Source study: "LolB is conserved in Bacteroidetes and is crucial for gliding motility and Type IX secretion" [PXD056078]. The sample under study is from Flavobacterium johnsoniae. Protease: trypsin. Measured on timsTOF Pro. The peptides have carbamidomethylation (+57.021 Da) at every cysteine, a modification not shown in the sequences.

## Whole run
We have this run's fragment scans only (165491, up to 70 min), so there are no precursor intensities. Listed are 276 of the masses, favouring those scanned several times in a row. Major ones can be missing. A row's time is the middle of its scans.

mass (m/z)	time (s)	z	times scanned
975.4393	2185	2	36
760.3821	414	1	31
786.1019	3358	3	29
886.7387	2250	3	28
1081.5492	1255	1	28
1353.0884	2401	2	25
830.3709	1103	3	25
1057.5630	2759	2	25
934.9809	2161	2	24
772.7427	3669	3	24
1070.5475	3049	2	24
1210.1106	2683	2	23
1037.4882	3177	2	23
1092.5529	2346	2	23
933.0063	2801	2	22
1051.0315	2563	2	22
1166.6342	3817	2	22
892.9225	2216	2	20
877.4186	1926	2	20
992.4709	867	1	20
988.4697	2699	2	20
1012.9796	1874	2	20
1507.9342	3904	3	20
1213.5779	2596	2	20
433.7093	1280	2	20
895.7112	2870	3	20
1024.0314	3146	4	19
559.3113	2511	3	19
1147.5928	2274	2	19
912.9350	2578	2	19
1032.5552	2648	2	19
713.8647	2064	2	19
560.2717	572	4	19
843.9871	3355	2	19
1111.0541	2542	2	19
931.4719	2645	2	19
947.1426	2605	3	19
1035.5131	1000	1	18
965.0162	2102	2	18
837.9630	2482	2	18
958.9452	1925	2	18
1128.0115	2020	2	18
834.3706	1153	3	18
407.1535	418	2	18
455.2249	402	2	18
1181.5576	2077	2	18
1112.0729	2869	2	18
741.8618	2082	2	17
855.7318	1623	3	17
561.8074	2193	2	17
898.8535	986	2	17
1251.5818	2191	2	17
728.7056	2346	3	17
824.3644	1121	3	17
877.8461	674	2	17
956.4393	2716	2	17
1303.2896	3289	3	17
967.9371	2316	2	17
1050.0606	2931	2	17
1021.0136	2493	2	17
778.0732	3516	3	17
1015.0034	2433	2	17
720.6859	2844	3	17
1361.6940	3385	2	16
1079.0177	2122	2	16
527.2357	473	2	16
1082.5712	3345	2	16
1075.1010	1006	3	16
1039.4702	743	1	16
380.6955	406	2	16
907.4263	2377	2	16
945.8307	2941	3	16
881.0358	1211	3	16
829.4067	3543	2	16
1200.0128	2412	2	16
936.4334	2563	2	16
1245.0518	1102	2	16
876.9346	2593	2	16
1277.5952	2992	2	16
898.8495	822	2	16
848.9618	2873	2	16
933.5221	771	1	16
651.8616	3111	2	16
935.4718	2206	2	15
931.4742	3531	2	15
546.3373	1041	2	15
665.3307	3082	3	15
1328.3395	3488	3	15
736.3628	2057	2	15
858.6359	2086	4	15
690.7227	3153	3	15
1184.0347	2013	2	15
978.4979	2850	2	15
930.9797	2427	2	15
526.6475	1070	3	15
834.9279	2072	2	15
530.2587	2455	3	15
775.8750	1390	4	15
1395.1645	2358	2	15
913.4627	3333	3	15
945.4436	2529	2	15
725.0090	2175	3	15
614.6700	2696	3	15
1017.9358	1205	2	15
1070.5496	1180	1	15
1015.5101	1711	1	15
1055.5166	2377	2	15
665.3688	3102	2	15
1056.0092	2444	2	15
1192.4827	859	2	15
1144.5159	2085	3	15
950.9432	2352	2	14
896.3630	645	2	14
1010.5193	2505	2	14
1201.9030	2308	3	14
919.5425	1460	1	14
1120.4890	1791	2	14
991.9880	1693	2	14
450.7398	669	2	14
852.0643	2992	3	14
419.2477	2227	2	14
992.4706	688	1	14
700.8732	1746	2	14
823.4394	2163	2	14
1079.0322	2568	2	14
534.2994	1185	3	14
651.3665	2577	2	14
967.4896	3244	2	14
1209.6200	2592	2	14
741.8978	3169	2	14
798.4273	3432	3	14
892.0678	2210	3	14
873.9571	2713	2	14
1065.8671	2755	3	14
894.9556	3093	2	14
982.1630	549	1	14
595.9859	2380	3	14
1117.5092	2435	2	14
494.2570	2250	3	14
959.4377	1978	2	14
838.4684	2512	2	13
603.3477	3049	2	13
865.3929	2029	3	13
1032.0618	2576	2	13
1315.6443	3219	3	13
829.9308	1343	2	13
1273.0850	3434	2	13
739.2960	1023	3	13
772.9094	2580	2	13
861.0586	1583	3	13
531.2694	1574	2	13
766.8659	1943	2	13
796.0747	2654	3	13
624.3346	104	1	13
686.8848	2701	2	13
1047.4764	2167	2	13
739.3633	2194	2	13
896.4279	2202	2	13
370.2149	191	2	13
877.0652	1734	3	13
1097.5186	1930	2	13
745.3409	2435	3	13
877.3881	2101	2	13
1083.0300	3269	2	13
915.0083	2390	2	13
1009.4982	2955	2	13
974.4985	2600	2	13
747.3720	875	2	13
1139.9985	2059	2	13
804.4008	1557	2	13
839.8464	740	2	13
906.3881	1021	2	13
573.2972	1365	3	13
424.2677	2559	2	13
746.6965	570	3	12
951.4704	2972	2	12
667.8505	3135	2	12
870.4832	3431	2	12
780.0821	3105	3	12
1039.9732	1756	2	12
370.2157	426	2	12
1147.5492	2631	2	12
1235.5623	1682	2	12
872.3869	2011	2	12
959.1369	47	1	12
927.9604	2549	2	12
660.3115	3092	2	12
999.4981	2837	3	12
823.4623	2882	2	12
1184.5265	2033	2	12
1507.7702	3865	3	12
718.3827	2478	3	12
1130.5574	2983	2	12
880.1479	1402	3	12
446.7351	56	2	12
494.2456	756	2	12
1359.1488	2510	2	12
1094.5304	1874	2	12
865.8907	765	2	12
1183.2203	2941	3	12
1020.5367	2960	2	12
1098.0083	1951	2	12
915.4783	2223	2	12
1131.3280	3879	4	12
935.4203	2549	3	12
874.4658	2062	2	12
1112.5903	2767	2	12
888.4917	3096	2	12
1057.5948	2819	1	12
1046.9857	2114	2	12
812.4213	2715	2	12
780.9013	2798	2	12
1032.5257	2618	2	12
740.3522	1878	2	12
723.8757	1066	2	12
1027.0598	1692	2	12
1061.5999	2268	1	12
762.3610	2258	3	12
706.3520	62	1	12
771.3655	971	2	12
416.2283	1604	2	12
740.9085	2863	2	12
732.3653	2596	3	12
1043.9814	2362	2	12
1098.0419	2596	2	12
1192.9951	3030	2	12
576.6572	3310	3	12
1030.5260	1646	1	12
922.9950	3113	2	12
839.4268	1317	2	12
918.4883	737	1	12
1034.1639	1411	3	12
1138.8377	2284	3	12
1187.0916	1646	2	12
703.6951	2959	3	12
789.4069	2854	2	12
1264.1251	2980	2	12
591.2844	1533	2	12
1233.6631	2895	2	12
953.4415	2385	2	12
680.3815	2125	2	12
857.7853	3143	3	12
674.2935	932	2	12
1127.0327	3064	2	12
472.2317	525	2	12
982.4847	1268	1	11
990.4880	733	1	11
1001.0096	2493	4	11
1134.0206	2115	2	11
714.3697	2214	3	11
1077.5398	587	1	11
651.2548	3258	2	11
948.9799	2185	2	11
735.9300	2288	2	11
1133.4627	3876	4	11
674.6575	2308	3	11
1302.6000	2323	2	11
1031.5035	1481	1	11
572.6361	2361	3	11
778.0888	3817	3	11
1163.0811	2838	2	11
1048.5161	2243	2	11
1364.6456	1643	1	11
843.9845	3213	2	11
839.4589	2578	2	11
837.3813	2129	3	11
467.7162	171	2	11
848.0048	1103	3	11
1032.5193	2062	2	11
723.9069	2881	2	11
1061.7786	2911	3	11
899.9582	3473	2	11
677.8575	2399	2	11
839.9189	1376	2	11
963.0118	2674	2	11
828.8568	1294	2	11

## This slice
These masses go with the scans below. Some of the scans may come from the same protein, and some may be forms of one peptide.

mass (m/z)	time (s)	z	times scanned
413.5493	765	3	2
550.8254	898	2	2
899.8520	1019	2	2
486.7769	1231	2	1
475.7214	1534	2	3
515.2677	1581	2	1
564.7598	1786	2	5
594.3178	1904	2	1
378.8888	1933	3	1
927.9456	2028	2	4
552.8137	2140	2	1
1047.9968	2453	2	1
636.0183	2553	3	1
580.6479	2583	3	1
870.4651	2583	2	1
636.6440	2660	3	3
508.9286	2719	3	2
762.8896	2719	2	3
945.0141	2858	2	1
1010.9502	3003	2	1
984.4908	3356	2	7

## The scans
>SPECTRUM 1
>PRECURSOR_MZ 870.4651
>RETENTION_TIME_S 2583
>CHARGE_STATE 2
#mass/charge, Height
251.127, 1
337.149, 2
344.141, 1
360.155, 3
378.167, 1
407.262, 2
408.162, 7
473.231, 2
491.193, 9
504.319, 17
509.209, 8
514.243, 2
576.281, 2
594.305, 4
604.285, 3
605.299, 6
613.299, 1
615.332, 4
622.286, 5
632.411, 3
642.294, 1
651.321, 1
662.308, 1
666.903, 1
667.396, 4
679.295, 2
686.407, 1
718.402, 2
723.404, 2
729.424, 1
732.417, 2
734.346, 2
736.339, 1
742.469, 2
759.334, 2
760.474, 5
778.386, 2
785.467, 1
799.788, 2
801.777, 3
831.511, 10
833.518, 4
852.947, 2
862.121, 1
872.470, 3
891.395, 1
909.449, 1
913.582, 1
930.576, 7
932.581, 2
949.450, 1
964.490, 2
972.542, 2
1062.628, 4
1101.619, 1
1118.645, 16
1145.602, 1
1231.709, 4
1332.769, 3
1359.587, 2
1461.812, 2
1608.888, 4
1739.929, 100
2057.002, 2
Proposed peptide: MFETLGMVAQKPFIK (confident, 99%)
Source protein: Biotin synthase (bioB, A5FLT1)
Identified fragments: 1739.929 precursor+, 504.319 y4+, 1118.645 y10+, 831.511 y7+, 491.193 b4-H2O+, 509.209 b4+, 408.162 b3+, 930.576 y8+, 760.474 y6+, 622.286 b5+, 1608.888 y14+, 1231.709 y11+, 632.411 y5+, 360.155 internal FET-H2O, 1332.769 y12+, 604.285 b5-H2O+, 1461.812 y13+, 407.262 y3+, 378.167 internal FET, 891.395 b8-H2O+, 1101.619 y10-NH3+

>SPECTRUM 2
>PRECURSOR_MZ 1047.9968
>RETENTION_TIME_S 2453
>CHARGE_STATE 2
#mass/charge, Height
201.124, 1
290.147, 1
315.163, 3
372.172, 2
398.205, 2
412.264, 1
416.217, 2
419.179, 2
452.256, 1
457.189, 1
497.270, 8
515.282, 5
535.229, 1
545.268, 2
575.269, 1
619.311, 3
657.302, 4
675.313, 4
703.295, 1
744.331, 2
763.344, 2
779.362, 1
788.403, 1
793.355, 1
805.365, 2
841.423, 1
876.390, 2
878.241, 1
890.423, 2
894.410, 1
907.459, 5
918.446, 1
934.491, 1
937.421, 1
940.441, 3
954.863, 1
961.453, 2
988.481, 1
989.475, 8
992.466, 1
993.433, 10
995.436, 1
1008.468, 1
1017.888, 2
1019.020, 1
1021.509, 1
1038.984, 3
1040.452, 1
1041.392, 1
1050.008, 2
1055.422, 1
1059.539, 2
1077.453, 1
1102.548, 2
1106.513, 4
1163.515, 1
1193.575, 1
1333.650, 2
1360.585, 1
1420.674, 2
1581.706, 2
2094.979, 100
Proposed peptide: TNVTVCSGGIIGMGESIEDR (confident, 99%)
Source protein: Biotin synthase (bioB, A5FLT1)
Identified fragments: 2094.979 precursor+, 993.433 y9+, 989.475 b10+, 497.270 b5-H2O+, 515.282 b5+, 1106.513 y10+, 657.302 b6-H2O+, 675.313 b6+, 940.441 y18++, 315.163 b3+, 1038.984 precursor-H2O++, 619.311 y5+, 1102.548 b11+, 805.365 y7+, 1420.674 y14+, 398.205 b4-H2O+, 416.217 b4+, 744.331 b7-H2O+, 1333.650 y13+, 876.390 b9+, 290.147 y2+, 988.481 y19-H2O++

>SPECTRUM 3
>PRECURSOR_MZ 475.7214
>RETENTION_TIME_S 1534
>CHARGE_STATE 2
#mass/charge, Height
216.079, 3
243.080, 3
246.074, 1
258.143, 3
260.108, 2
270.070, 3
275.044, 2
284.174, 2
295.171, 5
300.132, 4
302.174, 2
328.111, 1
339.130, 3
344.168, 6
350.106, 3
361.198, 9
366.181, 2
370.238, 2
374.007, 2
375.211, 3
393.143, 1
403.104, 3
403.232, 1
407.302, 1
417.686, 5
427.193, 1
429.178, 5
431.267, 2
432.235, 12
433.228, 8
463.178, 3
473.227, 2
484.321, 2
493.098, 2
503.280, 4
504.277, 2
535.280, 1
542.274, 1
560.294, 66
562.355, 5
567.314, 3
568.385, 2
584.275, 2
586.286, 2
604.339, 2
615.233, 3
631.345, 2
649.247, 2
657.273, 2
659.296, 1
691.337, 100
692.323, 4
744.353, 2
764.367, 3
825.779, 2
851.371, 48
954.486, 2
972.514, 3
Proposed peptide: VCMGAAWR (confident, 99%)
Source protein: Biotin synthase (bioB, A5FLT1)
Identified fragments: 691.337 y6+, 560.294 y5+, 851.371 y7+, 432.235 y3+, 361.198 y2+, 344.168 y2-NH3+, 503.280 y4+, 260.108 b2+

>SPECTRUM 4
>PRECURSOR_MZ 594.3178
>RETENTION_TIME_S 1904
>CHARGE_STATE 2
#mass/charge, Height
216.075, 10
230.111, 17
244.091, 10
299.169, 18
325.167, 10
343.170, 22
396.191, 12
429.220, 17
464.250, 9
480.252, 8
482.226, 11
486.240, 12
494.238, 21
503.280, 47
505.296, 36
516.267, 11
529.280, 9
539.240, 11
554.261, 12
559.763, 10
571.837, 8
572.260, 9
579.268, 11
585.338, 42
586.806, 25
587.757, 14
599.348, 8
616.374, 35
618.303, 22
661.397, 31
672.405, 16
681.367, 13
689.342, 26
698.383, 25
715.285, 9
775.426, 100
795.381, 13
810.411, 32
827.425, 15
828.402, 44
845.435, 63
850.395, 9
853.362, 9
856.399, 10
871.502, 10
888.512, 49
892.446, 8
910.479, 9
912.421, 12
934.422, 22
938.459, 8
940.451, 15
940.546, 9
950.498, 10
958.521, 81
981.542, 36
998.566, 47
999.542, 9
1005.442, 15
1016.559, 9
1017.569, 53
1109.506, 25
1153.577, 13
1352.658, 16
Proposed peptide: TQLNDIKNEL (probable, 95%)
Source protein: Transcriptional regulator (BKM63_10570, A0A1J7BTN7)
Identified fragments: 958.521 y8+, 845.435 y7+, 503.280 y4+, 828.402 y7-NH3+, 616.374 y5+, 230.111 b2+, 827.425 y7-H2O+, 554.261 b5-H2O+, 910.479 b8-NH3+, 572.260 b5+, 464.250 b8++, 599.348 y5-NH3+
Apparently also in the isolation window: GIQLNGVGTSIK, 2+, precursor 593.84. Ions: 299.169 b3+, 505.296 y5+, 775.426 y8+, 888.512 y9+

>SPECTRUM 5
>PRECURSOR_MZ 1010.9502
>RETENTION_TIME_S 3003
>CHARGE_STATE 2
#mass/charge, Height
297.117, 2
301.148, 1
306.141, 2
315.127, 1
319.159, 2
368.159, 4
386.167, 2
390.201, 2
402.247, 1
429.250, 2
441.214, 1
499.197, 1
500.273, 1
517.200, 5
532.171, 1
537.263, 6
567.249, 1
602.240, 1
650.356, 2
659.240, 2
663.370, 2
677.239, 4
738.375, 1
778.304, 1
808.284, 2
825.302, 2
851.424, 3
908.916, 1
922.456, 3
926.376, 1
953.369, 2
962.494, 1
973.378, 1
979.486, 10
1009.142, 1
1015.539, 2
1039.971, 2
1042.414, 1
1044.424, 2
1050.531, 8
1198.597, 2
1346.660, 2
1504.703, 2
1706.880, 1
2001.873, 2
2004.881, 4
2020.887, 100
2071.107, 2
Proposed peptide: EGQAMCFFAGANSIFAGDK (confident, 99%)
Source protein: Biotin synthase (bioB, A5FLT1)
Identified fragments: 2020.887 precursor+, 979.486 y10+, 1050.531 y11+, 537.263 y5+, 517.200 b5+, 677.239 b6+, 368.159 b4-H2O+, 851.424 y8+, 922.456 y9+, 319.159 y3+, 659.240 b6-H2O+, 1504.703 y14+, 650.356 y6+, 390.201 y4+, 953.369 b8-H2O+, 297.117 b3-H2O+, 386.167 b4+, 499.197 b5-H2O+, 1042.414 b9+, 908.916 y17-H2O++, 315.127 b3+, 301.148 y3-H2O+

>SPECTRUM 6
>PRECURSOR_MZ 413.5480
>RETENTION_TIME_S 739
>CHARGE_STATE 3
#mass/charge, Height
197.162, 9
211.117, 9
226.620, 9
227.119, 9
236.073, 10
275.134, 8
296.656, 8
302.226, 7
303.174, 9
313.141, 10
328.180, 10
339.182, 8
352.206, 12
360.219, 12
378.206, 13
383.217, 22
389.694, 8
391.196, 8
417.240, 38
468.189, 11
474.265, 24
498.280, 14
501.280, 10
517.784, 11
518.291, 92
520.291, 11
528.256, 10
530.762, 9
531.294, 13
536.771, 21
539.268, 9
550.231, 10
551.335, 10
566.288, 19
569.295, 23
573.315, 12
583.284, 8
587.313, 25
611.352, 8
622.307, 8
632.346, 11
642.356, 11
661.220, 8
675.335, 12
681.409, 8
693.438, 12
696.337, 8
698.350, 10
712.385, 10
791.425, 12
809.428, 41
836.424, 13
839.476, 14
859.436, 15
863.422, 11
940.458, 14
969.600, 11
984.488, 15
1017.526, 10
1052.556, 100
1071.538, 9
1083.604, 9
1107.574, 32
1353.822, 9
Proposed peptide: WSRPGHTIER (probable, 90%)
Source protein: Biotin synthase (bioB, A5FLT1)
Identified fragments: 1052.556 y9+, 518.291 y4+, 809.428 y7+, 417.240 y3+, 474.265 y8-H2O++, 566.288 b5-H2O+, 791.425 y7-H2O+, 517.784 y9-H2O++, 712.385 y6+, 328.180 y5++

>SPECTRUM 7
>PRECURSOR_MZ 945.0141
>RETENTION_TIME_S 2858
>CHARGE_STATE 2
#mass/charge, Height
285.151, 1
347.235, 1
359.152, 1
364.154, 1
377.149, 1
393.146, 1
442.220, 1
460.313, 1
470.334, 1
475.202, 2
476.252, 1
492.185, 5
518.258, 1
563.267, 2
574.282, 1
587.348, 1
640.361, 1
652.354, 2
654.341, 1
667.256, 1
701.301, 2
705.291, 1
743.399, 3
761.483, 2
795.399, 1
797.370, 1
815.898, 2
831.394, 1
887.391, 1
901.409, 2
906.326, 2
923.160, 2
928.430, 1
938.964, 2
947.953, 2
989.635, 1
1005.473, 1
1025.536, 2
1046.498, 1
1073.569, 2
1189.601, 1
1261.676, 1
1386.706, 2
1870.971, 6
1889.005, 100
Proposed peptide: [-17.0265]-QQHDPNVVQVSTLLSIK (probable, 90%)
Source protein: Biotin synthase (bioB, A5FLT1)
Identified fragments: 492.185 b4+, 901.409 b8+, 761.483 y7+, 347.235 y3+, 460.313 y4+, 359.152 b3-H2O+

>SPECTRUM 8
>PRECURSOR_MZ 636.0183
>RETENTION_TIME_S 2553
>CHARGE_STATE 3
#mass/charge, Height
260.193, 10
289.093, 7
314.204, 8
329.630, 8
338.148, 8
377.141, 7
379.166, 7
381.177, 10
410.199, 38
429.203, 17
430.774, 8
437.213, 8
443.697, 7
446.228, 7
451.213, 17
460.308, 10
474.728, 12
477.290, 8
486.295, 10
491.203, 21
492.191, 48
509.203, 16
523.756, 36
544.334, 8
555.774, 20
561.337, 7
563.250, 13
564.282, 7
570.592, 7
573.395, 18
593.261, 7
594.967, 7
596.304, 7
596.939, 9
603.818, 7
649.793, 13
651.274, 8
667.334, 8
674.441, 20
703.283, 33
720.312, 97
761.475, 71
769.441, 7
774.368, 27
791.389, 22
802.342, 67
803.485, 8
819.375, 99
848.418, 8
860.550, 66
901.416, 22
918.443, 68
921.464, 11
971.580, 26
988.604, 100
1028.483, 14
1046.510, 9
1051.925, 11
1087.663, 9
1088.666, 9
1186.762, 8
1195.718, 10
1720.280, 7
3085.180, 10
Against scan 7, the neutral mass is about 17.02 Da heavier. The peaks in common include scan 7's y4+ and y7+. Moved by the same mass: scan 7's b4+ to 509.203, b8+ to 918.443.
Proposed peptide: QQHDPNVVQVSTLLSIK (confident, 99%)
Source protein: Biotin synthase (bioB, A5FLT1)
Identified fragments: 988.604 y9+, 819.375 b7+, 720.312 b6+, 761.475 y7+, 918.443 b8+, 802.342 b7-NH3+, 860.550 y8+, 492.191 b4-NH3+, 410.199 b7++, 523.756 b9++, 703.283 b6-NH3+, 971.580 y9-NH3+, 901.416 b8-NH3+, 491.203 b4-H2O+, 674.441 y6+, 573.395 y5+, 451.213 b8-NH3++, 509.203 b4+, 1028.483 b9-H2O+, 460.308 y4+, 486.295 y9-NH3++, 260.193 y2+, 1088.666 y10+ isotope, 1087.663 y10+, 1046.510 b9+, 430.774 y8++, 1186.762 y11+, 667.334 b12++, 544.334 y10++, 564.282 b10-H2O++

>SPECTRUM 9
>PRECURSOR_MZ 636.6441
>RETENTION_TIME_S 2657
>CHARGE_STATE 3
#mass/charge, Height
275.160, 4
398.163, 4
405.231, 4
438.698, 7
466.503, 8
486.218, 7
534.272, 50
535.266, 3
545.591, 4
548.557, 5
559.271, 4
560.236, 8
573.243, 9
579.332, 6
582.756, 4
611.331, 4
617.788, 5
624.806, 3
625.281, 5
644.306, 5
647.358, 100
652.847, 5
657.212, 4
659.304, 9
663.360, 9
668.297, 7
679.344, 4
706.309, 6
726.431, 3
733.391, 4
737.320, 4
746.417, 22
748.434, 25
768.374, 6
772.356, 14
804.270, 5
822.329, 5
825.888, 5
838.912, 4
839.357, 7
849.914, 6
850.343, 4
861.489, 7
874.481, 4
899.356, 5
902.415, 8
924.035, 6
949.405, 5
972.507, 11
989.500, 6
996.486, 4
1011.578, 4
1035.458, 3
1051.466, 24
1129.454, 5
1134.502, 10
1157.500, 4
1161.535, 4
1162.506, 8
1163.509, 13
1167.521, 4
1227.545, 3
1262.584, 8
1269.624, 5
Proposed peptide: NVKDGEEFDQVLEMVR (probable, 90%)
Source protein: Biotin synthase (bioB, A5FLT1)
Identified fragments: 647.358 y5+, 534.272 y4+, 746.417 y6+, 772.356 b7+, 573.243 b10-NH3++, 1162.506 b10+, 989.500 y8+, 874.481 y7+, 405.231 y3+, 838.912 y14-H2O++, 624.806 y10-NH3++

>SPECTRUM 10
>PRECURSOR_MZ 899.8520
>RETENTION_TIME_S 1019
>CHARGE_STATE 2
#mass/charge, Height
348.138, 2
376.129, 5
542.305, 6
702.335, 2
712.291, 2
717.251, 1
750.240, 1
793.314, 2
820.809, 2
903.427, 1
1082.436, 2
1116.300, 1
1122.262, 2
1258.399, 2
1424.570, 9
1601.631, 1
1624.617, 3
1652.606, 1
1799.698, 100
Proposed peptide: TGGCPEDCGYCPQAAR (probable, 90%)
Source protein: Biotin synthase (bioB, A5FLT1)
Identified fragments: 542.305 y5+, 376.129 b4+, 702.335 y6+, 712.291 y12++, 820.809 y14++, 717.251 b7+

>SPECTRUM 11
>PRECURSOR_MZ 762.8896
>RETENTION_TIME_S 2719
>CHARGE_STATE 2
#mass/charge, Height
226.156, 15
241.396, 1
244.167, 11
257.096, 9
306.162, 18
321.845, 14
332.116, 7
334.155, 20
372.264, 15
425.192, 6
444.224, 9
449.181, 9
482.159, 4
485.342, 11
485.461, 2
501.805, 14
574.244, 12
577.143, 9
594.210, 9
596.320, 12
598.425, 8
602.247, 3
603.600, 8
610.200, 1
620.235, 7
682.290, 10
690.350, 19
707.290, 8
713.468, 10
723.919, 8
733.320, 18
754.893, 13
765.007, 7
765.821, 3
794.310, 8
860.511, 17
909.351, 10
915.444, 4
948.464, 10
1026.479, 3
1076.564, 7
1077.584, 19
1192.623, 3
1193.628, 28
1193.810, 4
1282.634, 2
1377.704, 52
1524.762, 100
Proposed peptide: FWDSEFDILKPK (confident, 99%)
Source protein: Transcriptional regulator (BKM63_10570, A0A1J7BTN7)
Identified fragments: 1377.704 y11+, 334.155 b2+, 306.162 a2+, 860.511 y7+, 226.156 y2-H2O+, 372.264 y3+, 596.320 y10++, 244.167 y2+, 485.342 y4+, 713.468 y6+, 909.351 b7-H2O+, 449.181 b3+, 598.425 y5+, 794.310 b6-H2O+

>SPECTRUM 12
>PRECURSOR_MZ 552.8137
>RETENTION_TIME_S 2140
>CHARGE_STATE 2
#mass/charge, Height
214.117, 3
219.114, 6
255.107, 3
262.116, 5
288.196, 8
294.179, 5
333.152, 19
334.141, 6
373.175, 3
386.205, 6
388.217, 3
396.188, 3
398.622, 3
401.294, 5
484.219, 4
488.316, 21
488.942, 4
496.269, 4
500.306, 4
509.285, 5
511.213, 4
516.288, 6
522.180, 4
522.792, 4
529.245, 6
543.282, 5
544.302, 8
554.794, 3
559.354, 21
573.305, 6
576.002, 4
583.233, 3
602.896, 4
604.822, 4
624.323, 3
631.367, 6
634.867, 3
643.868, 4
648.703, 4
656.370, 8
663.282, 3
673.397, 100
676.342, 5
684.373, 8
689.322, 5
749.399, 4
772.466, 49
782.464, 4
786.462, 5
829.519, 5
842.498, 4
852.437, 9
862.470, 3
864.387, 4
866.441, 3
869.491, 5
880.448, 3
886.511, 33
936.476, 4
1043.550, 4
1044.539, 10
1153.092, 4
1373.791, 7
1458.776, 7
Proposed peptide: AFNVNASLIR (confident, 99%)
Source protein: Transcriptional regulator (BKM63_10570, A0A1J7BTN7)
Identified fragments: 673.397 y6+, 772.466 y7+, 886.511 y8+, 559.354 y5+, 488.316 y4+, 333.152 b3+, 544.302 precursor-NH3++, 656.370 y6-NH3+, 386.205 internal NASL, 529.245 b5-NH3+, 219.114 b2+, 869.491 y8-NH3+, 401.294 y3+, 262.116 internal FN, 214.117 internal NV

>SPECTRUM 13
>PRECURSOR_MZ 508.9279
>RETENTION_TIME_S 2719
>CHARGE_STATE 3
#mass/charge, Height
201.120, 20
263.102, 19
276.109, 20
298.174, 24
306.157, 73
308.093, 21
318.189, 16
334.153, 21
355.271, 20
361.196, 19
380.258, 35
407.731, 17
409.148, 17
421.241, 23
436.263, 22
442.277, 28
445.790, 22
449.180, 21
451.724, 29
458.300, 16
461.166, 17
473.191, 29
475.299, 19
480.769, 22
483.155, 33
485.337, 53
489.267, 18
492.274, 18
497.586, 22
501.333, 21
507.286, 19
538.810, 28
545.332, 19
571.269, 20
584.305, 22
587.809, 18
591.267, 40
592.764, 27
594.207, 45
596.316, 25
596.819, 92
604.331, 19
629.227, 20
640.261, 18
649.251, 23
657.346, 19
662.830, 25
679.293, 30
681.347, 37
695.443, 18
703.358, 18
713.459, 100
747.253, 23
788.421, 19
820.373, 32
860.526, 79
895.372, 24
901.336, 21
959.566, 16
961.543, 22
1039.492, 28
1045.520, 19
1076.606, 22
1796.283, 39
Same neutral mass as scan 11, at another charge and at about the same time. Shared peaks include scan 11's b2+, b3+, y4+, y6+, y7+ and y10++.
Proposed peptide: FWDSEFDILKPK (probable, 90%)
Source protein: Transcriptional regulator (BKM63_10570, A0A1J7BTN7)
Identified fragments: 713.459 y6+, 860.526 y7+, 306.157 a2+, 485.337 y4+, 538.810 y9++, 596.316 y10++, 1076.606 y9+, 449.180 b3+, 334.153 b2+, 355.271 internal ILK, 587.809 y10-NH3++, 695.443 y6-H2O+

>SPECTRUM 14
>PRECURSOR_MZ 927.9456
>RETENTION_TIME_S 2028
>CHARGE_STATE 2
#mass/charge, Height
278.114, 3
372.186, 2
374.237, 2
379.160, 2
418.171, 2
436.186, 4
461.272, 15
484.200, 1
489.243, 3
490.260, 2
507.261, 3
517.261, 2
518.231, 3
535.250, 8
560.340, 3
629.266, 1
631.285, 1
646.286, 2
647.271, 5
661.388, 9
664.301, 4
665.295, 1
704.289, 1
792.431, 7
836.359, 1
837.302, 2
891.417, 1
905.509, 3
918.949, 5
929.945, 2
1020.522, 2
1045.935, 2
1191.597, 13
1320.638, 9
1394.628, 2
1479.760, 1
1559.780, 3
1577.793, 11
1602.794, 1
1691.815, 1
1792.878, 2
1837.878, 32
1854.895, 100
Proposed peptide: YNTGVEGNDLMTVSQVK (confident, 99%)
Source protein: Biotin synthase (bioB, A5FLT1)
Identified fragments: 1854.895 precursor+, 461.272 y4+, 1191.597 y11+, 1577.793 y15+, 661.388 y6+, 1320.638 y12+, 535.250 b5+, 792.431 y7+, 647.271 b6-NH3+, 918.949 precursor-H2O++, 436.186 b4+, 664.301 b6+, 905.509 y8+, 560.340 y5+, 278.114 b2+, 518.231 b5-NH3+, 1559.780 y15-H2O+, 374.237 y3+, 372.186 internal NTGV, 1394.628 b13+, 646.286 b6-H2O+, 1020.522 y9+, 379.160 b3+, 418.171 b4-H2O+, 704.289 b7-NH3+, 1691.815 y16+

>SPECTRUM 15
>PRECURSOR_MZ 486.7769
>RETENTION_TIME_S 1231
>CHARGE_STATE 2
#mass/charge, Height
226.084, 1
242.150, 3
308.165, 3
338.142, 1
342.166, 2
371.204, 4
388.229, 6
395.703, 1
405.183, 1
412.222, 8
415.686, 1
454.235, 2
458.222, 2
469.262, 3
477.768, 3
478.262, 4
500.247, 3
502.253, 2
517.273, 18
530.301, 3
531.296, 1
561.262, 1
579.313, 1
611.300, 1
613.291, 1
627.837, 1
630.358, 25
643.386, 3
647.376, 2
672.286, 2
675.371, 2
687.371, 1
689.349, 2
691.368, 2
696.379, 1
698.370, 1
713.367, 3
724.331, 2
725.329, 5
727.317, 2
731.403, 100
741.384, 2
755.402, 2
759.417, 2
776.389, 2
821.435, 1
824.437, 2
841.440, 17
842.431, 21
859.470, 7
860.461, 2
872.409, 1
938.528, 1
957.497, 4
Proposed peptide: LQTIENVR (confident, 99%)
Source protein: Biotin synthase (bioB, A5FLT1)
Identified fragments: 731.403 y6+, 630.358 y5+, 842.431 y7-NH3+, 517.273 y4+, 859.470 y7+, 388.229 y3+, 478.262 precursor-NH3++, 371.204 y3-NH3+, 242.150 b2+, 500.247 y4-NH3+, 477.768 precursor-H2O++, 458.222 internal TIEN

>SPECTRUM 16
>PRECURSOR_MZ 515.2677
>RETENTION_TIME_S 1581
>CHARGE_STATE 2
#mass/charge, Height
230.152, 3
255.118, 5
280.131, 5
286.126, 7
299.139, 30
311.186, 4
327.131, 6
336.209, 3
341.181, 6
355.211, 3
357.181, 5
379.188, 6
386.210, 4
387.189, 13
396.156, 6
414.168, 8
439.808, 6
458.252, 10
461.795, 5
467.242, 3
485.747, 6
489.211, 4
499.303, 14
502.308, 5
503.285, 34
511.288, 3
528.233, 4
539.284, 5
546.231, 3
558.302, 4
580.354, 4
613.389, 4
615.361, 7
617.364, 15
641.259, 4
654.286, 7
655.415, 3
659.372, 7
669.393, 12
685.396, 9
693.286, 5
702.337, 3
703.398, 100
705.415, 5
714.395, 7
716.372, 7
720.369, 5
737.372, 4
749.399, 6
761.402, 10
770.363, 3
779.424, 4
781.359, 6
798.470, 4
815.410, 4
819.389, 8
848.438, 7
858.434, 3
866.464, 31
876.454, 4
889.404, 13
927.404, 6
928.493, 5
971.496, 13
Proposed peptide: YYSIGEVAK (confident, 99%)
Source protein: Transcriptional regulator (BKM63_10570, A0A1J7BTN7)
Identified fragments: 703.398 y7+, 503.285 y5+, 866.464 y8+, 299.139 a2+, 387.189 internal SIGE, 685.396 y7-H2O+, 414.168 b3+, 396.156 b3-H2O+, 327.131 b2+

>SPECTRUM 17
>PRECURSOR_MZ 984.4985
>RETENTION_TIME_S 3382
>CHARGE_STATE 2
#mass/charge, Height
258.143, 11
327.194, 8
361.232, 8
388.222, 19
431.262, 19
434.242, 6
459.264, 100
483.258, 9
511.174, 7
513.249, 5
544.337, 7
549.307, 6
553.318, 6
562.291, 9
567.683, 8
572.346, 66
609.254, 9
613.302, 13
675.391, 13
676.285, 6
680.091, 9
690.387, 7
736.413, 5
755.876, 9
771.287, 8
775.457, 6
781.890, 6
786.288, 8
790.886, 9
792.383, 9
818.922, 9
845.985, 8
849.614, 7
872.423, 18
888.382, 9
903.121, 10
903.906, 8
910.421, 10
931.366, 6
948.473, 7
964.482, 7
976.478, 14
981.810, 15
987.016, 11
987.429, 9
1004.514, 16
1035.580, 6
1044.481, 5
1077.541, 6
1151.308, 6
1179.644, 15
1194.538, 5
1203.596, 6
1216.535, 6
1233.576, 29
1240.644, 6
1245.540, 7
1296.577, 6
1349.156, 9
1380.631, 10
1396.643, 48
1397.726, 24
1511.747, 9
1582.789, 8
Proposed peptide: none found

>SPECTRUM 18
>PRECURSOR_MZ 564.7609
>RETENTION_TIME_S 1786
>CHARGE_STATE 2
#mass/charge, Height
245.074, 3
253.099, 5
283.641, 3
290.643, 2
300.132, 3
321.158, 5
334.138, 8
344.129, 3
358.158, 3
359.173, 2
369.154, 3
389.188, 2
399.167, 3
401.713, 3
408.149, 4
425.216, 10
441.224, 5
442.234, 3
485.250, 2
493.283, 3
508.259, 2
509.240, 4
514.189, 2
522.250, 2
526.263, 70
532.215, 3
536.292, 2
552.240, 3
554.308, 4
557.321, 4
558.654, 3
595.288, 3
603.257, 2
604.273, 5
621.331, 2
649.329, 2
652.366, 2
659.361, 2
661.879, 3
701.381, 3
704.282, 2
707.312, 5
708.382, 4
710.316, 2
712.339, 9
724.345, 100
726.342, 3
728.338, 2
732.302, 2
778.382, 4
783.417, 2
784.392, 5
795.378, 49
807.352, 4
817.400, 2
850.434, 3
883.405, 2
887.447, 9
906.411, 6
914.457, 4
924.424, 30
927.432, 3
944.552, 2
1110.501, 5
Proposed peptide: no confident match

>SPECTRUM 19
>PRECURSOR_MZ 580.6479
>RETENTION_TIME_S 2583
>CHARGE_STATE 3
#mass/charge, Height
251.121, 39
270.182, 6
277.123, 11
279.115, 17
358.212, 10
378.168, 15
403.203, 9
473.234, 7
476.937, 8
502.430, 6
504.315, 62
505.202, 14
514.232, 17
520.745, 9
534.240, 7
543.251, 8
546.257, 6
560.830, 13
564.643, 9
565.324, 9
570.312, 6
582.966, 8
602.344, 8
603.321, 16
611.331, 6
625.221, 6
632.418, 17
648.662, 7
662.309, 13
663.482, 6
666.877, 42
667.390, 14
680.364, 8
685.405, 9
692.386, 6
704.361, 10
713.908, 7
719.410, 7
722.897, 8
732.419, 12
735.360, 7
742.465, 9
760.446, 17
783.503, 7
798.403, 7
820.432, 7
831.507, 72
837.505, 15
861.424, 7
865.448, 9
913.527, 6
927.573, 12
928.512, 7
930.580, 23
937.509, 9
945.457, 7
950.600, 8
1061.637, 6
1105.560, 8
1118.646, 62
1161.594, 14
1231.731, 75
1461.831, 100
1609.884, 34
Same neutral mass as scan 1, at another charge and at about the same time. Recurring here: that scan's y4+, y5+, y7+, y8+, y10+, y11+ and y13+.
Proposed peptide: MFETLGMVAQKPFIK (confident, 99%)
Source protein: Biotin synthase (bioB, A5FLT1)
Identified fragments: 1461.831 y13+, 1231.731 y11+, 831.507 y7+, 504.315 y4+, 1118.646 y10+, 666.877 y12++, 251.121 a2+, 930.580 y8+, 279.115 b2+, 632.418 y5+, 378.168 internal FET, 358.212 internal PFI, 403.203 internal TLGM, 722.897 y13-NH3++, 1061.637 y9+

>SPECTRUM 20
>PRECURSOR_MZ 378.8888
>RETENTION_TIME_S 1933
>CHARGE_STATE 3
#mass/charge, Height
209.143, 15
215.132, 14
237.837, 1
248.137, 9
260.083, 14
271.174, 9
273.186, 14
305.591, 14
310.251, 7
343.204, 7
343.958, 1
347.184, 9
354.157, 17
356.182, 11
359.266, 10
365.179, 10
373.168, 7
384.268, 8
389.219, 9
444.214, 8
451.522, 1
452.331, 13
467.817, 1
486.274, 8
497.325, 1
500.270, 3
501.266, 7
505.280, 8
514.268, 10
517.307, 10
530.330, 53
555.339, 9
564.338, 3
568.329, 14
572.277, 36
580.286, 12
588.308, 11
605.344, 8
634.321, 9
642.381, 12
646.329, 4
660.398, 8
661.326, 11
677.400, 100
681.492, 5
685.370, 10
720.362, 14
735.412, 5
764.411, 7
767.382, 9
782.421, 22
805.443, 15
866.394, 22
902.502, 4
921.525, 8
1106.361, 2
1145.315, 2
Proposed peptide: TLDKFEIIR (probable, 90%)
Source protein: Transcriptional regulator (BKM63_10570, A0A1J7BTN7)
Identified fragments: 677.400 y5+, 530.330 y4+, 588.308 b5-NH3+, 517.307 y8++, 271.174 y2-NH3+, 384.268 y3-NH3+, 902.502 y7-H2O+

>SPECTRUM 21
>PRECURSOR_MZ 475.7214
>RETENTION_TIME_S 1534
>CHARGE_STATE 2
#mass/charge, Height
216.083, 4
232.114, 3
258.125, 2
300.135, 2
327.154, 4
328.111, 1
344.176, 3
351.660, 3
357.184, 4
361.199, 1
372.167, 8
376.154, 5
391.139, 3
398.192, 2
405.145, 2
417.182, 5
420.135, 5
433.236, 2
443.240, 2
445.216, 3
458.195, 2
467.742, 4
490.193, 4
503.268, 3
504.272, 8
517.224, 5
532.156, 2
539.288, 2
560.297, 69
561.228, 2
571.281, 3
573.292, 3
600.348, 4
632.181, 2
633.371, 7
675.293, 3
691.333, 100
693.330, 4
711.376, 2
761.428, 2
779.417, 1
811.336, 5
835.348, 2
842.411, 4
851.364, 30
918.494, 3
Same precursor as scan 3 and at about the same time. Recurring here: scan 3's y2+, y4+, y5+, y6+ and y7+.
Proposed peptide: VCMGAAWR (confident, 99%)
Source protein: Biotin synthase (bioB, A5FLT1)
Identified fragments: 691.333 y6+, 560.297 y5+, 851.364 y7+, 420.135 internal CMGA, 391.139 b3+, 503.268 y4+, 344.176 y2-NH3+, 232.114 a2+, 258.125 internal AW, 361.199 y2+

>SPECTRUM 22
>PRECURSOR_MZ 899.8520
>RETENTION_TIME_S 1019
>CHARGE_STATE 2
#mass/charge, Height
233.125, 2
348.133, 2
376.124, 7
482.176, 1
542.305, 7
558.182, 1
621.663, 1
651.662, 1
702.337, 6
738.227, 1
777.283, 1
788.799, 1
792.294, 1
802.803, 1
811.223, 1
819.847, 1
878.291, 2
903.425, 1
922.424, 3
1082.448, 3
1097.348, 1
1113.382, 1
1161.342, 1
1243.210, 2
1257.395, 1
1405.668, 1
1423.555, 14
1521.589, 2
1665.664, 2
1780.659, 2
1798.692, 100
Same precursor as scan 10 and at about the same time. Shared peaks include that scan's b4+, y5+ and y6+.
Proposed peptide: TGGCPEDCGYCPQAAR (probable, 90%)
Source protein: Biotin synthase (bioB, A5FLT1)
Identified fragments: 1798.692 precursor+, 1423.555 y12+, 542.305 y5+, 376.124 b4+, 702.337 y6+, 922.424 y8+, 1082.448 y9+, 348.133 a4+, 1097.348 b10+, 1257.395 b11+, 792.294 y13++

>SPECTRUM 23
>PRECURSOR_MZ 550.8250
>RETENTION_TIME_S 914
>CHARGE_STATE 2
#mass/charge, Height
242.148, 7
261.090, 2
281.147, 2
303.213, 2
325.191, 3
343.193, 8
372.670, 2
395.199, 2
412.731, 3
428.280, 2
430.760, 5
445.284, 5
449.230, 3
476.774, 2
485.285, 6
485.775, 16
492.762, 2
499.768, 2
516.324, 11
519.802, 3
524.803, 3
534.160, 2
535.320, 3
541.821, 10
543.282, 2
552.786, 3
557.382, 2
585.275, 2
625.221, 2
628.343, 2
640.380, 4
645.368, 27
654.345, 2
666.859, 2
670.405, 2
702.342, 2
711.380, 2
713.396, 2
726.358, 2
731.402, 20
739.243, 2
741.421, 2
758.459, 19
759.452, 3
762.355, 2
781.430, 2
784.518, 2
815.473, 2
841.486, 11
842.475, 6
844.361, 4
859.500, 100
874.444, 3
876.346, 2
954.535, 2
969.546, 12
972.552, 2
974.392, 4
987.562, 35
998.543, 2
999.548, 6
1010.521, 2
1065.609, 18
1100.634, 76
Compared with scan 15, this peptide measures about 128.10 Da heavier. Shared peaks include that scan's b2+. Moved by the same mass: that scan's y3+ to 516.324 (y4+ here), y4+ to 645.368 (y5+ here), y5+ to 758.459 (y6+ here), y6+ to 859.500 (y7+ here), y7+ to 987.562 (y8+ here).
Proposed peptide: LQTIENVRK (confident, 99%)
Source protein: Biotin synthase (bioB, A5FLT1)
Identified fragments: 859.500 y7+, 1100.634 precursor+, 987.562 y8+, 645.368 y5+, 758.459 y6+, 485.775 y8-NH3++, 969.546 y8-H2O+, 841.486 y7-H2O+, 516.324 y4+, 541.821 precursor-H2O++, 343.193 b3+, 242.148 b2+, 842.475 y7-NH3+, 325.191 b3-H2O+, 741.421 y6-NH3+, 628.343 y5-NH3+, 954.535 b8+, 303.213 y2+

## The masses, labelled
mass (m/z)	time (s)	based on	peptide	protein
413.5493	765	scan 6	WSRPGHTIER	bioB
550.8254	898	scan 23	LQTIENVRK	bioB
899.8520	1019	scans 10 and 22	TGGCPEDCGYCPQAAR	bioB
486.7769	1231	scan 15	LQTIENVR	bioB
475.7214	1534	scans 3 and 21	VCMGAAWR	bioB
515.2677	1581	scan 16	YYSIGEVAK	Transcriptional regulator (A0A1J7BTN7)
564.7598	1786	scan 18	unassigned	-
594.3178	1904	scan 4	TQLNDIKNEL	Transcriptional regulator (A0A1J7BTN7)
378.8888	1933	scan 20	TLDKFEIIR	Transcriptional regulator (A0A1J7BTN7)
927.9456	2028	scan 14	YNTGVEGNDLMTVSQVK	bioB
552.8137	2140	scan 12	AFNVNASLIR	Transcriptional regulator (A0A1J7BTN7)
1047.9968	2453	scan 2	TNVTVCSGGIIGMGESIEDR	bioB
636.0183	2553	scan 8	QQHDPNVVQVSTLLSIK	bioB
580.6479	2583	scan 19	MFETLGMVAQKPFIK	bioB
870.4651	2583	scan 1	MFETLGMVAQKPFIK	bioB
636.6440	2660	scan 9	NVKDGEEFDQVLEMVR	bioB
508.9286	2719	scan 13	FWDSEFDILKPK	Transcriptional regulator (A0A1J7BTN7)
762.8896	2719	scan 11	FWDSEFDILKPK	Transcriptional regulator (A0A1J7BTN7)
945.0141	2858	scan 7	[-17.0265]-QQHDPNVVQVSTLLSIK	bioB
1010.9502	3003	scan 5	EGQAMCFFAGANSIFAGDK	bioB
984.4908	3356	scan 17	unassigned	-

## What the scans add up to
- Scans 1, 2, 3, 5, 6, 7, 8, 9, 10, 14, 15, 19, 21, 22 and 23: 11 peptides of Biotin synthase (bioB, A5FLT1). These scans cover residues 35-84, 98-121, 177-205, 274-292, 307-321 and 344-353 of its 363 residues.
- Scans 4, 11, 12, 13, 16 and 20: 5 peptides of Transcriptional regulator (BKM63_10570, A0A1J7BTN7). These scans cover residues 11-41, 86-94 and 101-110 of its 110 residues.